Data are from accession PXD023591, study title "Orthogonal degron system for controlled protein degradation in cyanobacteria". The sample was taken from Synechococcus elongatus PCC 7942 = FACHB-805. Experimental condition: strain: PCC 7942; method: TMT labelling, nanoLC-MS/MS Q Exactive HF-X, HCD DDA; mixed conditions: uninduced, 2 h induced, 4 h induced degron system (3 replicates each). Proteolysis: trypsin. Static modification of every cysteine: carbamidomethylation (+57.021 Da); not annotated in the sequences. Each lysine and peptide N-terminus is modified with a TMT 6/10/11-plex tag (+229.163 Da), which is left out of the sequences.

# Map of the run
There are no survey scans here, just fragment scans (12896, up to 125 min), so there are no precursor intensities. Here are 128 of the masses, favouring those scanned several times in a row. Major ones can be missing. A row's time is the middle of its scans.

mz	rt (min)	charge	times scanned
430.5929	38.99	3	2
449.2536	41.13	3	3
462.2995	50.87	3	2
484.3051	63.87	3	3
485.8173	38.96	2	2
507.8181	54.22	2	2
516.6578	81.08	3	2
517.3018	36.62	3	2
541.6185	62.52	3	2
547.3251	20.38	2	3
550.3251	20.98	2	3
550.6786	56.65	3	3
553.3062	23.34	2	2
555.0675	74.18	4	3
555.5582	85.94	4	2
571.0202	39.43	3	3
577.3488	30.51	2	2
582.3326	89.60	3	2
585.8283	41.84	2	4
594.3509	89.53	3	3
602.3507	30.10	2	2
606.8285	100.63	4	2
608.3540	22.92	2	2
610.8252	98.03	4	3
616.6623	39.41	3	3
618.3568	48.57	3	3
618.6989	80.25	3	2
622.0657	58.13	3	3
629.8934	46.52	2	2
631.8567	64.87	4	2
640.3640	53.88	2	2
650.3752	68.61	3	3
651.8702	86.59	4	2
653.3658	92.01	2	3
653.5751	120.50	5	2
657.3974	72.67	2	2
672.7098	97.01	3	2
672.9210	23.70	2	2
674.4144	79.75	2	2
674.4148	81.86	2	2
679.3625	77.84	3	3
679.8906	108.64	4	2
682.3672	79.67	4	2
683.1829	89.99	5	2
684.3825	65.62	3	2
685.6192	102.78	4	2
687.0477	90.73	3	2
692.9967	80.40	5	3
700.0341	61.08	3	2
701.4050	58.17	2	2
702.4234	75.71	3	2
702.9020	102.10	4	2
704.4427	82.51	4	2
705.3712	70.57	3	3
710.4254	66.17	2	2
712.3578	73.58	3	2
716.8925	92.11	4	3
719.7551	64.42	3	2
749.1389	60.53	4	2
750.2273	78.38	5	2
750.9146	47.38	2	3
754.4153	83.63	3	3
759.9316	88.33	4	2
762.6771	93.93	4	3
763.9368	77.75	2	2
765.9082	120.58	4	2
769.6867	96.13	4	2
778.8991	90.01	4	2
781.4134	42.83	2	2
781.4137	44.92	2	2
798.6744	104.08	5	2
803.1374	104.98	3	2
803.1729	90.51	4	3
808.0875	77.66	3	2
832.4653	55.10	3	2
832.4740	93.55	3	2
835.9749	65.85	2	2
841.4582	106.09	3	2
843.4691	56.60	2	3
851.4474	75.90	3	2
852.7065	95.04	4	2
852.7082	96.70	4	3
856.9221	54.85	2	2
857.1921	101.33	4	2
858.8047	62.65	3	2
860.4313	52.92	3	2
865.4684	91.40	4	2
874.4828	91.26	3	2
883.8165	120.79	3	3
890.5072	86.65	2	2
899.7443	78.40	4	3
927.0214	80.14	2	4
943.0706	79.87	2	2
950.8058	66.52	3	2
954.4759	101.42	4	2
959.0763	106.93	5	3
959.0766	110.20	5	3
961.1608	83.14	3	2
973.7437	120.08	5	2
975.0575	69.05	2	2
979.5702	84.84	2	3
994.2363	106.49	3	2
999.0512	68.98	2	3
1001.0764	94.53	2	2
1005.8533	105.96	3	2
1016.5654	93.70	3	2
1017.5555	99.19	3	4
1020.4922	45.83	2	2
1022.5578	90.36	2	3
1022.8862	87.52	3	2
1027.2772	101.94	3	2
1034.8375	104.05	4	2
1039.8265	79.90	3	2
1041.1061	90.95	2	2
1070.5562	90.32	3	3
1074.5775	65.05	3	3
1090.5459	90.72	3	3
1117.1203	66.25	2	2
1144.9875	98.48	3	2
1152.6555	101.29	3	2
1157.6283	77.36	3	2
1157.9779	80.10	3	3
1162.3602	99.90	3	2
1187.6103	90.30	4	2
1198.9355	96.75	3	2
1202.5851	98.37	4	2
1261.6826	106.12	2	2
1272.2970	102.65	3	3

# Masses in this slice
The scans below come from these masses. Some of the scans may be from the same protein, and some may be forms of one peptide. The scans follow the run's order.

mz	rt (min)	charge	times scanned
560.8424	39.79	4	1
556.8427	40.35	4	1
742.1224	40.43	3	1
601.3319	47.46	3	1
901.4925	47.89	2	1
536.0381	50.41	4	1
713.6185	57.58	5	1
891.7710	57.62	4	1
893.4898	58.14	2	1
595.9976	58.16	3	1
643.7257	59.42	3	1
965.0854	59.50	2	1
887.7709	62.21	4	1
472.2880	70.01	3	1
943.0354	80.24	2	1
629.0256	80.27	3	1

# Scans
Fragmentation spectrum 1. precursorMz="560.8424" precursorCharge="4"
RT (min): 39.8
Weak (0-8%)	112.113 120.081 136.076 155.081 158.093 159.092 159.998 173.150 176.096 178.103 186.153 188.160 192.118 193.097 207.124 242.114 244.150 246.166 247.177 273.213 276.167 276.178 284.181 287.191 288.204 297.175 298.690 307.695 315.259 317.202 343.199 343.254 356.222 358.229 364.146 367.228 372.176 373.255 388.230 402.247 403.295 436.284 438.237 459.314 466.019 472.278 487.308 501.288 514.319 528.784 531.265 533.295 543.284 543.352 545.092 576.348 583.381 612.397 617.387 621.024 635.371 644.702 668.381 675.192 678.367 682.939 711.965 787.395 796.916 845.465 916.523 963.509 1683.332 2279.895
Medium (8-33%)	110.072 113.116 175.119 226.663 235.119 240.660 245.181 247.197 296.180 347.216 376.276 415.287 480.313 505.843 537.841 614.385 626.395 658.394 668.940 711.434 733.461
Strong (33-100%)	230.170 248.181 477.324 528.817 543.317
Sequences that fit: {"GM[Oxidation]VLAKPGSITPHTK": "99%"}
From: Elongation factor Tu (tuf, P33171)
Fragment matches: [(110.072, "imm. H"), (230.170, "tag ion"), (287.191, "b1"), (298.690, "y3-H2O(2+)"), (307.695, "y3(2+)"), (347.216, "y4-H2O(2+)"), (356.222, "y4(2+)"), (376.276, "y1"), (459.314, "y2-H2O"), (477.324, "y2"), (533.295, "b3"), (537.841, "b6(2+)"), (614.385, "y3"), (658.394, "b9(2+)"), (711.434, "y4")]

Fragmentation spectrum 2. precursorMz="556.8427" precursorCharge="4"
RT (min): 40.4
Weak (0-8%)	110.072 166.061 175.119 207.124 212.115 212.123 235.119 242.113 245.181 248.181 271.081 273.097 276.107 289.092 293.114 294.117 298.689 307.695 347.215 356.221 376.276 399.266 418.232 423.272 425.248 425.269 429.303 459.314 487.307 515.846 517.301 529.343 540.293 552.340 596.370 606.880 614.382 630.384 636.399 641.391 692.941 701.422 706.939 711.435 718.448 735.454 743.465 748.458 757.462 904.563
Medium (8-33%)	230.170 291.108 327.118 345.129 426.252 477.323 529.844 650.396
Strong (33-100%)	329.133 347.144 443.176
Relative to scan 1, this peptide measures about 16.00 Da lighter. Shared peaks include scan 1's y1, y2, y3, y3(2+), y4 and y4(2+). Shifted by that mass, divided by the ion's charge: that scan's b3 to 517.301, b6(2+) to 529.844, b9(2+) to 650.396.
Sequences that fit: {"GMVLAKPGSITPHTK": "99%"}
From: Elongation factor Tu (tuf, P33171)
Fragment matches: [(110.072, "imm. H"), (230.170, "tag ion"), (242.113, "PGS internal"), (298.689, "y3-H2O(2+)"), (307.695, "y3(2+)"), (347.215, "y4-H2O(2+)"), (356.221, "y4(2+)"), (376.276, "y1"), (418.232, "b2"), (459.314, "y2-H2O"), (477.323, "y2"), (517.301, "b3"), (529.844, "b6(2+)"), (552.340, "p-H2O(4+)"), (596.370, "y3-H2O"), (606.880, "b8(2+)"), (614.382, "y3"), (630.384, "b4"), (641.391, "b9-H2O(2+)"), (650.396, "b9(2+)"), (701.422, "b5"), (706.939, "b10(2+)"), (711.435, "y4"), (748.458, "b11-H2O(2+)"), (757.462, "b11(2+)")]

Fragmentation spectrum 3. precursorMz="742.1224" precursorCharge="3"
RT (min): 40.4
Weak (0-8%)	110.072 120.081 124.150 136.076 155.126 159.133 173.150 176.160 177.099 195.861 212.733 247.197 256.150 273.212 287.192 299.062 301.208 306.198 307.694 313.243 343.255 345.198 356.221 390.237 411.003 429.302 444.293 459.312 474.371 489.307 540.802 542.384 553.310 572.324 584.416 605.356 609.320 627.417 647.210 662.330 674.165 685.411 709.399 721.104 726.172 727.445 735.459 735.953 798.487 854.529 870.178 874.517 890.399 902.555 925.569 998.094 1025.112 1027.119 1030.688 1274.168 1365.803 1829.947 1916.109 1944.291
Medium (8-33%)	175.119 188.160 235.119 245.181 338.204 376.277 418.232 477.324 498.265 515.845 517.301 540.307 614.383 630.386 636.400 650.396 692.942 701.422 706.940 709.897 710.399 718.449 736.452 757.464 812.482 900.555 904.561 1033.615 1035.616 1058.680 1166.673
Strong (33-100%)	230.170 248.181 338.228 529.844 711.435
The same neutral mass as scan 2, in a different charge state and at about the same time. Shared peaks include scan 2's b10(2+), b11(2+), y1, y2, y3, y3(2+), y4 and y4(2+).
Sequences that fit: {"GMVLAKPGSITPHTK": "99%"}
From: Elongation factor Tu (tuf, P33171)
Fragment matches: [(110.072, "imm. H"), (230.170, "tag ion"), (287.192, "b1"), (307.694, "y3(2+)"), (356.221, "y4(2+)"), (376.277, "y1"), (390.237, "a2"), (418.232, "b2"), (459.312, "y2-H2O"), (477.324, "y2"), (489.307, "a3"), (517.301, "b3"), (529.844, "b6(2+)"), (542.384, "LAK internal"), (614.383, "y3"), (630.386, "b4"), (650.396, "b9(2+)"), (701.422, "b5"), (706.940, "b10(2+)"), (711.435, "y4"), (736.452, "p-NH3(3+)"), (757.464, "b11(2+)"), (812.482, "y5"), (854.529, "y12(2+)"), (874.517, "b13(2+)"), (925.569, "y6"), (1030.688, "a6"), (1058.680, "b6"), (1166.673, "y9")]

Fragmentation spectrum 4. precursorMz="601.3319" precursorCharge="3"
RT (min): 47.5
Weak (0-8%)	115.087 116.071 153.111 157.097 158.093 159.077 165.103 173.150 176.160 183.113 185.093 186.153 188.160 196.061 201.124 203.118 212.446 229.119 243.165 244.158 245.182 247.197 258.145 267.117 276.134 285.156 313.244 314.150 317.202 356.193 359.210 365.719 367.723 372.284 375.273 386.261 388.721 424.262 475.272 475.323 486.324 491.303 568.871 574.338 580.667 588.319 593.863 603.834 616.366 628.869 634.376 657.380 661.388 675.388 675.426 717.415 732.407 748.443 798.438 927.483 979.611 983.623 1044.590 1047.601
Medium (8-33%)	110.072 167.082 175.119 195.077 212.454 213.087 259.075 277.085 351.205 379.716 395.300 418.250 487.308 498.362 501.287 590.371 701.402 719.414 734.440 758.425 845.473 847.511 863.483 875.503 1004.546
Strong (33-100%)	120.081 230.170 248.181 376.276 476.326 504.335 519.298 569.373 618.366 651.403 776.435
Sequences that fit: {"STTVTGVEM[Oxidation]FQK": "99%"}
From: Elongation factor Tu (tuf, P33171)
Fragment matches: [(120.081, "imm. F"), (157.097, "GV internal"), (159.077, "TG internal"), (183.113, "TV-H2O internal"), (201.124, "TV internal"), (229.119, "VE internal"), (230.170, "tag ion"), (244.158, "y2-NH3(2+)"), (258.145, "VTG internal"), (259.075, "EM[Oxidation]-H2O internal"), (276.134, "FQ internal"), (277.085, "EM[Oxidation] internal"), (317.202, "b1"), (376.276, "y1"), (418.250, "b2"), (486.324, "y2-H2O"), (487.308, "y2-NH3"), (491.303, "a3"), (501.287, "b3-H2O"), (504.335, "y2"), (519.298, "b3"), (590.371, "a4"), (618.366, "b4"), (634.376, "y3-NH3"), (651.403, "y3"), (701.402, "b5-H2O"), (719.414, "b5"), (734.440, "y4-CH4SO"), (748.443, "a6"), (758.425, "b6-H2O"), (776.435, "b6"), (798.438, "y4"), (847.511, "a7"), (863.483, "y5-CH4SO"), (875.503, "b7"), (927.483, "y5"), (1004.546, "b8")]

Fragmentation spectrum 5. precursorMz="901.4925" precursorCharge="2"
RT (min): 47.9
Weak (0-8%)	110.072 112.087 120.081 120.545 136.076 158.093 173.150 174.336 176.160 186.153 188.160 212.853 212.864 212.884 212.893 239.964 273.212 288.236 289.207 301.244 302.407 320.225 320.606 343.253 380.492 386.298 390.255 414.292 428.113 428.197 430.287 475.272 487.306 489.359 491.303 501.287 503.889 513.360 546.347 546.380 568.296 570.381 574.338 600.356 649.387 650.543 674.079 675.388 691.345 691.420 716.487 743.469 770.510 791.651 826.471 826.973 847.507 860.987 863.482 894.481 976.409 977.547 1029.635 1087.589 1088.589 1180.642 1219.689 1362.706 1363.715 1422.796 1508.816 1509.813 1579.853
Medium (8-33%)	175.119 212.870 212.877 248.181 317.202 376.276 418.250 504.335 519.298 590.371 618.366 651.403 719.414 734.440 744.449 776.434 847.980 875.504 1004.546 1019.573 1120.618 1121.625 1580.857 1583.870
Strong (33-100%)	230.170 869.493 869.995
Same neutral mass as scan 4, in a different charge state and at about the same time. Shared peaks include scan 4's b4, b5, b6, b7, b8, y1, y2 and y3.
Sequences that fit: {"STTVTGVEM[Oxidation]FQK": "99%"}
From: Elongation factor Tu (tuf, P33171)
Fragment matches: [(120.081, "imm. F"), (230.170, "tag ion"), (289.207, "a1"), (317.202, "b1"), (376.276, "y1"), (390.255, "a2"), (418.250, "b2"), (487.306, "y2-NH3"), (491.303, "a3"), (501.287, "b3-H2O"), (504.335, "y2"), (519.298, "b3"), (590.371, "a4"), (600.356, "b4-H2O"), (618.366, "b4"), (651.403, "y3"), (691.420, "a5"), (719.414, "b5"), (734.440, "y4-CH4SO"), (776.434, "b6"), (847.507, "a7"), (863.482, "y5-CH4SO"), (869.493, "p-CH4SO(2+)"), (875.504, "b7"), (1004.546, "b8"), (1019.573, "y7-CH4SO"), (1087.589, "b9-CH4SO"), (1088.589, "b9-CH4SO+i"), (1120.618, "y8-CH4SO"), (1121.625, "y8-CH4SO+i"), (1219.689, "y9-CH4SO"), (1362.706, "b11-CH4SO"), (1363.715, "b11-CH4SO+i")]

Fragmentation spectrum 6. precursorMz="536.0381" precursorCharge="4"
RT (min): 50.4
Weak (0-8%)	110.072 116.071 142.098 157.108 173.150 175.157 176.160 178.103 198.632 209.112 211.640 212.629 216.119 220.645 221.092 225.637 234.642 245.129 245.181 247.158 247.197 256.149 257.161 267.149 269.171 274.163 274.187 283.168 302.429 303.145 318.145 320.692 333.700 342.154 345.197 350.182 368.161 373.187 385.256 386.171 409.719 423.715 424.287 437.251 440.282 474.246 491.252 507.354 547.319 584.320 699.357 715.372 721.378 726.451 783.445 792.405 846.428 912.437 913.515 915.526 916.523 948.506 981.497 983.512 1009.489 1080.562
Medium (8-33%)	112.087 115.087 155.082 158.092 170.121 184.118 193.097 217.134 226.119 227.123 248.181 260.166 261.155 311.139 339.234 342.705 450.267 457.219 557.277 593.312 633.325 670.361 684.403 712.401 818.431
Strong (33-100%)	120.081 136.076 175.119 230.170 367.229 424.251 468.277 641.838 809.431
Sequences that fit: {"HTPFFPGYRPQFYVR": "99%"}
From: Elongation factor Tu (tuf, P33171)
Fragment matches: [(110.072, "imm. H"), (112.087, "imm. R-NH3"), (120.081, "imm. F"), (136.076, "imm. Y"), (155.082, "PG internal"), (157.108, "y1-H2O"), (158.092, "y1-NH3"), (175.119, "y1"), (184.118, "b1(2+)"), (193.097, "GY-CO internal"), (217.134, "PF-CO internal"), (221.092, "GY internal"), (225.637, "b2-H2O(2+)"), (226.119, "PQ internal"), (230.170, "tag ion"), (234.642, "b2(2+)"), (245.129, "PF internal"), (257.161, "y2-NH3"), (274.163, "b3-H2O(2+)"), (274.187, "y2"), (283.168, "b3(2+)"), (311.139, "FY internal"), (318.145, "PGY internal"), (339.234, "a1"), (367.229, "b1"), (373.187, "PQF internal"), (437.251, "y3"), (440.282, "a2"), (450.267, "b2-H2O"), (468.277, "b2"), (474.246, "PGYR internal"), (547.319, "b3-H2O"), (584.320, "y4"), (593.312, "y9(2+)"), (633.325, "y10-NH3(2+)"), (641.838, "y10(2+)"), (684.403, "a4"), (699.357, "PGYRPQ internal"), (712.401, "b4"), (792.405, "y6-NH3"), (809.431, "y6"), (948.506, "y7-NH3")]

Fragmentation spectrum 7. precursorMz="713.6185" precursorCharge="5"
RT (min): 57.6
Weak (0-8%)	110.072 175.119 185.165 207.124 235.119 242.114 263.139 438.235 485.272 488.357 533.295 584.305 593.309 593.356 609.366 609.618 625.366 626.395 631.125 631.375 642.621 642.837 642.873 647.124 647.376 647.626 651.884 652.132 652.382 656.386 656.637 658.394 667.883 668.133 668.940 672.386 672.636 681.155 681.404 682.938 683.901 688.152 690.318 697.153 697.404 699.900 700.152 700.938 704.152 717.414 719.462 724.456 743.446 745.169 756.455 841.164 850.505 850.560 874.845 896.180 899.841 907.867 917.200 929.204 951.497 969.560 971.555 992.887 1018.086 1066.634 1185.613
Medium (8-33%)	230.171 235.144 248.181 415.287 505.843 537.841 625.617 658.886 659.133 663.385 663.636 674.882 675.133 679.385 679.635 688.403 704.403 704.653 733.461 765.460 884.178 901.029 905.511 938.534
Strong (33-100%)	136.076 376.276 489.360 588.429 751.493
Against scan 1, this peptide measures about 1323.72 Da heavier. Recurring here: scan 1's b3, b6(2+), b9(2+) and y1. Moved by the same mass, divided by the ion's charge: scan 1's y3(2+) to 969.560 (y12(2+) here), y4(2+) to 1018.086 (y13(2+) here).
Sequences that fit: {"GM[Oxidation]VLAKPGSITPHTKFESEVYVLK": "99%"}
From: Elongation factor Tu (tuf, P33171)
Fragment matches: [(110.072, "imm. H"), (136.076, "imm. Y"), (207.124, "PH-CO internal"), (230.171, "tag ion"), (235.119, "PH internal"), (235.144, "VY-CO internal"), (242.114, "PGS internal"), (263.139, "VY internal"), (376.276, "y1"), (489.360, "y2"), (533.295, "b3"), (537.841, "b6(2+)"), (588.429, "y3"), (656.386, "y23(5+)"), (658.394, "b9(2+)"), (717.414, "b5"), (743.446, "HTKF internal"), (751.493, "y4"), (756.455, "b11-H2O(2+)"), (765.460, "b11(2+)"), (850.505, "y10(2+)"), (850.560, "y5"), (901.029, "y11(2+)"), (905.511, "b19(3+)"), (938.534, "b20(3+)"), (969.560, "y12(2+)"), (992.887, "b21(3+)"), (1018.086, "y13(2+)"), (1066.634, "y7")]

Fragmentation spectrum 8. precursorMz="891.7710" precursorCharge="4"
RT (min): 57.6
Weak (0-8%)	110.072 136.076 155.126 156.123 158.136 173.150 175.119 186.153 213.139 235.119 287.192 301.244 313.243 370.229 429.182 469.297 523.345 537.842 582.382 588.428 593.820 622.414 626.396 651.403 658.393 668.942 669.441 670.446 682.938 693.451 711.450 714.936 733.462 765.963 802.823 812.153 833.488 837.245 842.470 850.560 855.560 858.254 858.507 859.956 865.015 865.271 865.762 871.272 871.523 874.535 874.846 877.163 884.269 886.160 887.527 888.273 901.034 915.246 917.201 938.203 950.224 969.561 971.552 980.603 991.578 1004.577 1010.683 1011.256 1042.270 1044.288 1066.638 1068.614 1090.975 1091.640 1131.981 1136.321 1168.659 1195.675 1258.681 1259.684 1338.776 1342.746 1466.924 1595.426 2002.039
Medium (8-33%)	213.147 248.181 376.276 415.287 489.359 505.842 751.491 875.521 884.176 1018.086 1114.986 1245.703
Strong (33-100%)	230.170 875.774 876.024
Same neutral mass as scan 7, in a different charge state and at about the same time. The peaks in common include scan 7's y2, y3, y4, y5, y7, y11(2+), y12(2+) and y13(2+).
Sequences that fit: {"GM[Oxidation]VLAKPGSITPHTKFESEVYVLK": "99%"}
From: Elongation factor Tu (tuf, P33171)
Fragment matches: [(110.072, "imm. H"), (136.076, "imm. Y"), (230.170, "tag ion"), (287.192, "b1"), (370.229, "b2-CH4SO"), (376.276, "y1"), (469.297, "b3-CH4SO"), (489.359, "y2"), (537.842, "b6(2+)"), (582.382, "b4-CH4SO"), (588.428, "y3"), (658.393, "b9(2+)"), (714.936, "b10(2+)"), (751.491, "y4"), (833.488, "b17(3+)"), (850.560, "y5"), (875.774, "p-CH4SO(4+)"), (876.024, "p-CH4SO(4+)+i"), (901.034, "y11(2+)"), (969.561, "y12(2+)"), (1010.683, "b6-CH4SO"), (1011.256, "y21(3+)"), (1018.086, "y13(2+)"), (1044.288, "y22(3+)"), (1066.638, "y7"), (1068.614, "y14(2+)"), (1168.659, "y16(2+)"), (1195.675, "y8"), (1245.703, "y18(2+)"), (1342.746, "y9")]

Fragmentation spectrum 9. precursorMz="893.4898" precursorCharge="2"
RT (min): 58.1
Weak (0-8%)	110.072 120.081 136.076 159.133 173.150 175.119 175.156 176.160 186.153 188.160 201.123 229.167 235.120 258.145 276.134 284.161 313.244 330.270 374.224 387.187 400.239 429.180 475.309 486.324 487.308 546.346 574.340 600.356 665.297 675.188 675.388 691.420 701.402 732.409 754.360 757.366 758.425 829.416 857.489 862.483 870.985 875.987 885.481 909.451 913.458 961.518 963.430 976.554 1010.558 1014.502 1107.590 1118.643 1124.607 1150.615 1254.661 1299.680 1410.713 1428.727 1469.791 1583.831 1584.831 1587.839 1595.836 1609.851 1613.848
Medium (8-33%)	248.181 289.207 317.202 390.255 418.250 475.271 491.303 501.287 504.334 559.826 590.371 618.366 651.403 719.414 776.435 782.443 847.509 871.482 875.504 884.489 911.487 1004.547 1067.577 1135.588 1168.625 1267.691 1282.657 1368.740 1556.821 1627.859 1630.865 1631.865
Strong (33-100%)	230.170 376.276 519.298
Relative to scan 5, the neutral mass is about 16.01 Da lighter. The peaks in common include scan 5's b4, b5, b6, b7, b8, y1, y2 and y3.
Sequences that fit: {"STTVTGVEMFQK": "99%"}
From: Elongation factor Tu (tuf, P33171)
Fragment matches: [(120.081, "imm. F"), (201.123, "TV internal"), (230.170, "tag ion"), (258.145, "VTG internal"), (276.134, "FQ internal"), (289.207, "a1"), (317.202, "b1"), (376.276, "y1"), (387.187, "TGVE internal"), (390.255, "a2"), (400.239, "b2-H2O"), (418.250, "b2"), (486.324, "y2-H2O"), (487.308, "y2-NH3"), (491.303, "a3"), (501.287, "b3-H2O"), (504.334, "y2"), (519.298, "b3"), (590.371, "a4"), (600.356, "b4-H2O"), (618.366, "b4"), (651.403, "y3"), (691.420, "a5"), (701.402, "b5-H2O"), (719.414, "b5"), (758.425, "b6-H2O"), (776.435, "b6"), (782.443, "y4"), (847.509, "a7"), (857.489, "b7-H2O"), (875.504, "b7"), (884.489, "p-H2O(2+)"), (911.487, "y5"), (976.554, "a8"), (1004.547, "b8"), (1010.558, "y6"), (1067.577, "y7"), (1107.590, "a9"), (1135.588, "b9"), (1150.615, "y8-H2O"), (1168.625, "y8"), (1254.661, "a10"), (1267.691, "y9"), (1282.657, "b10"), (1368.740, "y10"), (1410.713, "b11"), (1469.791, "y11")]

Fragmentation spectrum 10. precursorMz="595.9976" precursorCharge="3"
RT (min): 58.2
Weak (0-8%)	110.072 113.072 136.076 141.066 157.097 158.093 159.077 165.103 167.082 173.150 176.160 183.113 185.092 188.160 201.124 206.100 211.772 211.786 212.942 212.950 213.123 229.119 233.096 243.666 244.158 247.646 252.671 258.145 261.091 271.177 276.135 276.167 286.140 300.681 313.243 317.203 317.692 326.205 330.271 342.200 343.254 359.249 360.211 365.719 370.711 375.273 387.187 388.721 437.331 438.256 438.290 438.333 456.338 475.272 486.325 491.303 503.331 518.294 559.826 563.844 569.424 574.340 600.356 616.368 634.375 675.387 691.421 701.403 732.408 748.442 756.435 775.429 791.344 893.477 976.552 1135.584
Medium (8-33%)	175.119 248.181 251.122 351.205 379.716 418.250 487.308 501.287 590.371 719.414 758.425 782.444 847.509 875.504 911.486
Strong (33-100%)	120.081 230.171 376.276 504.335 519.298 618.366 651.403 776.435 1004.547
The same neutral mass as scan 9, in a different charge state and at about the same time. Shared peaks include that scan's b7, b8, b9, y1, y2, y3, y4 and y5.
Sequences that fit: {"STTVTGVEMFQK": "99%"}
From: Elongation factor Tu (tuf, P33171)
Fragment matches: [(120.081, "imm. F"), (141.066, "TG-H2O internal"), (157.097, "GV internal"), (159.077, "TG internal"), (183.113, "TV-H2O internal"), (201.124, "TV internal"), (229.119, "VE internal"), (230.171, "tag ion"), (233.096, "EM-CO internal"), (244.158, "y2-NH3(2+)"), (252.671, "y2(2+)"), (258.145, "VTG internal"), (261.091, "EM internal"), (276.135, "FQ internal"), (286.140, "GVE internal"), (317.203, "b1"), (317.692, "y3-NH3(2+)"), (326.205, "y3(2+)"), (359.249, "y1-NH3"), (376.276, "y1"), (387.187, "TGVE internal"), (418.250, "b2"), (486.325, "y2-H2O"), (487.308, "y2-NH3"), (491.303, "a3"), (501.287, "b3-H2O"), (504.335, "y2"), (519.298, "b3"), (590.371, "a4"), (600.356, "b4-H2O"), (618.366, "b4"), (634.375, "y3-NH3"), (651.403, "y3"), (691.421, "a5"), (701.403, "b5-H2O"), (719.414, "b5"), (748.442, "a6"), (758.425, "b6-H2O"), (776.435, "b6"), (782.444, "y4"), (847.509, "a7"), (875.504, "b7"), (893.477, "y5-H2O"), (911.486, "y5"), (976.552, "a8"), (1004.547, "b8"), (1135.584, "b9")]

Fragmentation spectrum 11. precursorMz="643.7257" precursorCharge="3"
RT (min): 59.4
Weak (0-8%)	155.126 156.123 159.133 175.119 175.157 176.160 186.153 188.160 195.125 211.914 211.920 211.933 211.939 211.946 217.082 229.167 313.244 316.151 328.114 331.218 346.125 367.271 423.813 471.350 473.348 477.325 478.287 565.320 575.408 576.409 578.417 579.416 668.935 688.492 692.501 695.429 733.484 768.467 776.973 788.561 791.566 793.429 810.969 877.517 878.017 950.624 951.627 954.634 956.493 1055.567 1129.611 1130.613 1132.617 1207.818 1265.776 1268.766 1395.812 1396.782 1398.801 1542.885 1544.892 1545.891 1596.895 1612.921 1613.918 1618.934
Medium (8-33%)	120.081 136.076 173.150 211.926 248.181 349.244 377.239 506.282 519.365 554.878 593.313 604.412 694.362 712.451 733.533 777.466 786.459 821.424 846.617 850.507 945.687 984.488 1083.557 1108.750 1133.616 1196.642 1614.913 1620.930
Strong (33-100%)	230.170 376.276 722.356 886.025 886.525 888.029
Sequences that fit: {"FESEVYVLKK": "99%"}
From: Elongation factor Tu (tuf, P33171)
Fragment matches: [(120.081, "imm. F"), (136.076, "imm. Y"), (230.170, "tag ion"), (316.151, "SEV internal"), (328.114, "ESE-H2O internal"), (346.125, "ESE internal"), (349.244, "a1"), (367.271, "y2(2+)"), (376.276, "y1"), (377.239, "b1"), (423.813, "y3(2+)"), (473.348, "y4(2+)"), (478.287, "a2"), (506.282, "b2"), (554.878, "y5(2+)"), (565.320, "a3"), (593.313, "b3"), (604.412, "y6(2+)"), (668.935, "y7(2+)"), (694.362, "a4"), (712.451, "y8(2+)"), (722.356, "b4"), (733.484, "YVLK internal"), (733.533, "y2"), (776.973, "y9(2+)"), (793.429, "a5"), (821.424, "b5"), (846.617, "y3"), (945.687, "y4"), (956.493, "a6"), (984.488, "b6"), (1055.567, "a7"), (1083.557, "b7"), (1108.750, "y5"), (1196.642, "b8"), (1207.818, "y6")]

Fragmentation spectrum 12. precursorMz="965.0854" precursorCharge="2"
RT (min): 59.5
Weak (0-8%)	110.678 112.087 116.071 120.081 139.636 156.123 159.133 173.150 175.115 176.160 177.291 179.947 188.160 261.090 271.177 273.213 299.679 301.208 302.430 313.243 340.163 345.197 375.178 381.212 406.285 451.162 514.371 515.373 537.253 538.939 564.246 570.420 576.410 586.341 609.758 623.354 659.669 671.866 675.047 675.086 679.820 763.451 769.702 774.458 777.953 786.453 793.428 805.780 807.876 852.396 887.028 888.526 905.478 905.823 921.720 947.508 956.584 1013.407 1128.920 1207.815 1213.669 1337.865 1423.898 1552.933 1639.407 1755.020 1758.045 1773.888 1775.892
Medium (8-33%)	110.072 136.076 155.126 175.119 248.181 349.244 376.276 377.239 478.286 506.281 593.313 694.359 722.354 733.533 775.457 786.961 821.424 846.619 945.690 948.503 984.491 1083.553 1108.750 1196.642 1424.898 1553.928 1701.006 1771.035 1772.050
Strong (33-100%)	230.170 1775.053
Same neutral mass as scan 11, at another charge and at about the same time. Recurring here: that scan's b7, b8, y1, y2, y3, y4, y5 and y6.
Sequences that fit: {"FESEVYVLKK": "99%"}
From: Elongation factor Tu (tuf, P33171)
Fragment matches: [(120.081, "imm. F"), (136.076, "imm. Y"), (230.170, "tag ion"), (349.244, "a1"), (376.276, "y1"), (377.239, "b1"), (478.286, "a2"), (506.281, "b2"), (570.420, "VLK internal"), (593.313, "b3"), (694.359, "a4"), (722.354, "b4"), (733.533, "y2"), (793.428, "a5"), (821.424, "b5"), (846.619, "y3"), (945.690, "y4"), (984.491, "b6"), (1083.553, "b7"), (1108.750, "y5"), (1196.642, "b8"), (1207.815, "y6"), (1423.898, "y8"), (1552.933, "y9")]

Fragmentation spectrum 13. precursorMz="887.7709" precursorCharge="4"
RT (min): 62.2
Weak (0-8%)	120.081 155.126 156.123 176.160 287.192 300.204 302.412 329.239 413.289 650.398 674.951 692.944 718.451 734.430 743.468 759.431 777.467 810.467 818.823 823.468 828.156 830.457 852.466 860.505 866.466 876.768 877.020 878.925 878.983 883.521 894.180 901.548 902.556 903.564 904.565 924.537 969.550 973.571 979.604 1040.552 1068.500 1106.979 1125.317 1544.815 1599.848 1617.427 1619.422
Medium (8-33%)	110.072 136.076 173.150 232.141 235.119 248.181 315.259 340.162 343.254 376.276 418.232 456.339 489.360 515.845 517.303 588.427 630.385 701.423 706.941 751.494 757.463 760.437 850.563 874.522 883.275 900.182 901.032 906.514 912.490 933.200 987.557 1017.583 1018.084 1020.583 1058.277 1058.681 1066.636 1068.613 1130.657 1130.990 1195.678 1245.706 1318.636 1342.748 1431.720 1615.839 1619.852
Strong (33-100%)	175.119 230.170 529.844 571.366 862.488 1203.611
Relative to scan 8, the neutral mass is about 16.00 Da lighter. Recurring here: that scan's y5, y7, y8, y9, y11(2+), y13(2+), y14(2+) and y18(2+). Moved by the same mass, divided by the ion's charge: that scan's b6(2+) to 529.844, b9(2+) to 650.398, b10(2+) to 706.941, b17(3+) to 828.156.
Sequences that fit: {"GMVLAKPGSITPHTKFESEVYVLK": "99%"}
From: Elongation factor Tu (tuf, P33171)
Fragment matches: [(110.072, "imm. H"), (120.081, "imm. F"), (136.076, "imm. Y"), (230.170, "tag ion"), (287.192, "b1"), (376.276, "y1"), (418.232, "b2"), (489.360, "y2"), (517.303, "b3"), (529.844, "b6(2+)"), (588.427, "y3"), (630.385, "b4"), (650.398, "b9(2+)"), (701.423, "b5"), (706.941, "b10(2+)"), (751.494, "y4"), (757.463, "b11(2+)"), (828.156, "b17(3+)"), (850.563, "y5"), (874.522, "b13(2+)"), (883.275, "p-H2O(4+)"), (883.521, "p-NH3(4+)"), (900.182, "b19(3+)"), (901.032, "y11(2+)"), (933.200, "b20(3+)"), (973.571, "y20(3+)"), (979.604, "y6"), (987.557, "b21(3+)"), (1018.084, "y13(2+)"), (1020.583, "b22(3+)"), (1058.277, "b23(3+)"), (1058.681, "b6"), (1066.636, "y7"), (1068.613, "y14(2+)"), (1195.678, "y8"), (1245.706, "y18(2+)"), (1342.748, "y9")]

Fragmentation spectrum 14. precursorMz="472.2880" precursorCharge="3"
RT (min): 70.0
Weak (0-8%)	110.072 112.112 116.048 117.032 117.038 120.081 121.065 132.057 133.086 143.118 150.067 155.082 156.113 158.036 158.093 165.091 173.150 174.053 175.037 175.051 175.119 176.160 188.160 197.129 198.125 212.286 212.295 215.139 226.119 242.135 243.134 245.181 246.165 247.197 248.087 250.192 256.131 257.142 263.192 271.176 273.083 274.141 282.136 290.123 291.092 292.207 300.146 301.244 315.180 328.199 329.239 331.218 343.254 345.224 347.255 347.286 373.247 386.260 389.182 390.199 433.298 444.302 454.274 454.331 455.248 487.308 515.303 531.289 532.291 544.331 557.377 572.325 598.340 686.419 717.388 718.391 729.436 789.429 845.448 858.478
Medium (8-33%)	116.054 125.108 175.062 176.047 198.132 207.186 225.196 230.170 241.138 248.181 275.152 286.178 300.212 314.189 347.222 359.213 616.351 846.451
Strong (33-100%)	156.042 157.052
Sequences that fit: {"VGETIEIVGLR": "90%"}
From: Elongation factor Tu (tuf, P33171)
Fragment matches: [(158.093, "y1-NH3"), (175.119, "y1"), (230.170, "tag ion"), (271.176, "y2-NH3"), (301.244, "a1"), (328.199, "y3-NH3"), (329.239, "b1"), (345.224, "y3"), (386.260, "b2"), (487.308, "a3"), (515.303, "b3"), (557.377, "y5"), (598.340, "b4-H2O"), (616.351, "b4"), (686.419, "y6"), (729.436, "b5"), (858.478, "b6")]

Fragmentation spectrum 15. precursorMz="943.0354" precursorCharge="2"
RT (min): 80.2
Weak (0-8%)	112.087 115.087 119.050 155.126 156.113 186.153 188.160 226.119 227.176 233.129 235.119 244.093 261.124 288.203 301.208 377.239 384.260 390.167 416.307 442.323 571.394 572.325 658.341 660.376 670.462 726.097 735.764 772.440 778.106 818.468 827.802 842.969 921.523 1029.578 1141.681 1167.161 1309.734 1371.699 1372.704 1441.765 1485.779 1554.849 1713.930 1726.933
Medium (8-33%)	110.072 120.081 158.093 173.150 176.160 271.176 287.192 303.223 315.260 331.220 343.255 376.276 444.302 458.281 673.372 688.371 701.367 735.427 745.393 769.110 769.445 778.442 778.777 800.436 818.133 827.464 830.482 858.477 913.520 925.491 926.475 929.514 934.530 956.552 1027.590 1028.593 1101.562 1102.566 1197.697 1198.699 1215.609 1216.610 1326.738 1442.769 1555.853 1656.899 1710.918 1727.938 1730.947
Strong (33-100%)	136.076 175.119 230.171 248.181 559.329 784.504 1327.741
Sequences that fit: {"TLDEGLAGDNVGLLLR": "99%"}
From: Elongation factor Tu (tuf, P33171)
Fragment matches: [(112.087, "imm. R-NH3"), (158.093, "y1-NH3"), (175.119, "y1"), (230.171, "tag ion"), (244.093, "AGD internal"), (271.176, "y2-NH3"), (288.203, "y2"), (303.223, "a1"), (331.220, "b1"), (384.260, "y3-NH3"), (416.307, "a2"), (444.302, "b2"), (559.329, "b3"), (571.394, "y5"), (660.376, "a4"), (670.462, "y6"), (688.371, "b4"), (745.393, "b5"), (784.504, "y7"), (830.482, "a6"), (858.477, "b6"), (929.514, "b7"), (956.552, "y9"), (1027.590, "y10"), (1028.593, "y10+i"), (1101.562, "b9"), (1102.566, "b9+i"), (1197.697, "y12"), (1198.699, "y12+i"), (1215.609, "b10"), (1216.610, "b10+i"), (1326.738, "y13"), (1371.699, "b12"), (1372.704, "b12+i"), (1441.765, "y14"), (1554.849, "y15")]

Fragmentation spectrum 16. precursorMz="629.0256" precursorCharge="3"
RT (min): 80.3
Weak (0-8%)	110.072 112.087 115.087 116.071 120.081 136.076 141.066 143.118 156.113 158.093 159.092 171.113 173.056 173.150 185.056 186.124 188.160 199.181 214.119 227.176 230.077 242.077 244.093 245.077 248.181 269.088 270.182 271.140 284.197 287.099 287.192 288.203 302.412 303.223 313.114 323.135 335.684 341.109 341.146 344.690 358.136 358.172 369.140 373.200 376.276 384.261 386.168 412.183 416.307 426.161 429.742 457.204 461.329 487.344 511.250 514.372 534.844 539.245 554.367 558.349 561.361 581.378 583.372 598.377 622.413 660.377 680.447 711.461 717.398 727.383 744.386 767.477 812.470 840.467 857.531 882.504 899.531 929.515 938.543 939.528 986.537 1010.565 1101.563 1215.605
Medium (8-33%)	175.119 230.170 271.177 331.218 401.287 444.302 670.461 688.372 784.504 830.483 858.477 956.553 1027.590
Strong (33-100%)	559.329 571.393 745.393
The same neutral mass as scan 15, at another charge and at about the same time. The peaks in common include that scan's b10, y1, y2, y5, y6, y7, y9 and y10.
Sequences that fit: {"TLDEGLAGDNVGLLLR": "99%"}
From: Elongation factor Tu (tuf, P33171)
Fragment matches: [(112.087, "imm. R-NH3"), (143.118, "GL-CO internal"), (158.093, "y1-NH3"), (171.113, "GL internal"), (173.056, "GD internal"), (175.119, "y1"), (186.124, "NV-CO internal"), (199.181, "LL-CO internal"), (214.119, "NV internal"), (227.176, "LL internal"), (230.077, "DN internal"), (230.170, "tag ion"), (244.093, "AGD internal"), (245.077, "DE internal"), (270.182, "VGL internal"), (271.140, "NVG internal"), (271.177, "y2-NH3"), (284.197, "GLL internal"), (287.099, "GDN internal"), (288.203, "y2"), (303.223, "a1"), (331.218, "b1"), (358.136, "AGDN internal"), (384.261, "y3-NH3"), (386.168, "GDNV internal"), (401.287, "y3"), (416.307, "a2"), (444.302, "b2"), (514.372, "y4"), (554.367, "y5-NH3"), (559.329, "b3"), (571.393, "y5"), (660.377, "a4"), (670.461, "y6"), (688.372, "b4"), (717.398, "a5"), (727.383, "b5-H2O"), (745.393, "b5"), (767.477, "y7-NH3"), (784.504, "y7"), (830.483, "a6"), (840.467, "b6-H2O"), (858.477, "b6"), (882.504, "y8-NH3"), (899.531, "y8"), (929.515, "b7"), (938.543, "y9-H2O"), (939.528, "y9-NH3"), (956.553, "y9"), (986.537, "b8"), (1010.565, "y10-NH3"), (1027.590, "y10"), (1101.563, "b9"), (1215.605, "b10")]

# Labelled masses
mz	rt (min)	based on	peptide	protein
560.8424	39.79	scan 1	GM[Oxidation]VLAKPGSITPHTK	tuf
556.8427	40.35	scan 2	GMVLAKPGSITPHTK	tuf
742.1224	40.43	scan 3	GMVLAKPGSITPHTK	tuf
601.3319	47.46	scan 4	STTVTGVEM[Oxidation]FQK	tuf
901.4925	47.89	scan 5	STTVTGVEM[Oxidation]FQK	tuf
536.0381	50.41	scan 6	HTPFFPGYRPQFYVR	tuf
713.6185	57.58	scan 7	GM[Oxidation]VLAKPGSITPHTKFESEVYVLK	tuf
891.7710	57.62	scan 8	GM[Oxidation]VLAKPGSITPHTKFESEVYVLK	tuf
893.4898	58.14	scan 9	STTVTGVEMFQK	tuf
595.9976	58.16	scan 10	STTVTGVEMFQK	tuf
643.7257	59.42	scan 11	FESEVYVLKK	tuf
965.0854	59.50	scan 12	FESEVYVLKK	tuf
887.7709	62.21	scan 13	GMVLAKPGSITPHTKFESEVYVLK	tuf
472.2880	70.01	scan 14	VGETIEIVGLR	tuf
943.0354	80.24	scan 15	TLDEGLAGDNVGLLLR	tuf
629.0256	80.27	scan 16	TLDEGLAGDNVGLLLR	tuf

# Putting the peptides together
- Scans 1, 2, 3, 4, 5, 6, 7, 8, 9, 10, 11, 12, 13, 14, 15 and 16: 7 peptides of Elongation factor Tu (tuf, P33171). These scans cover residues 249-259, 263-290, 300-324 and 330-344 of its 409 residues.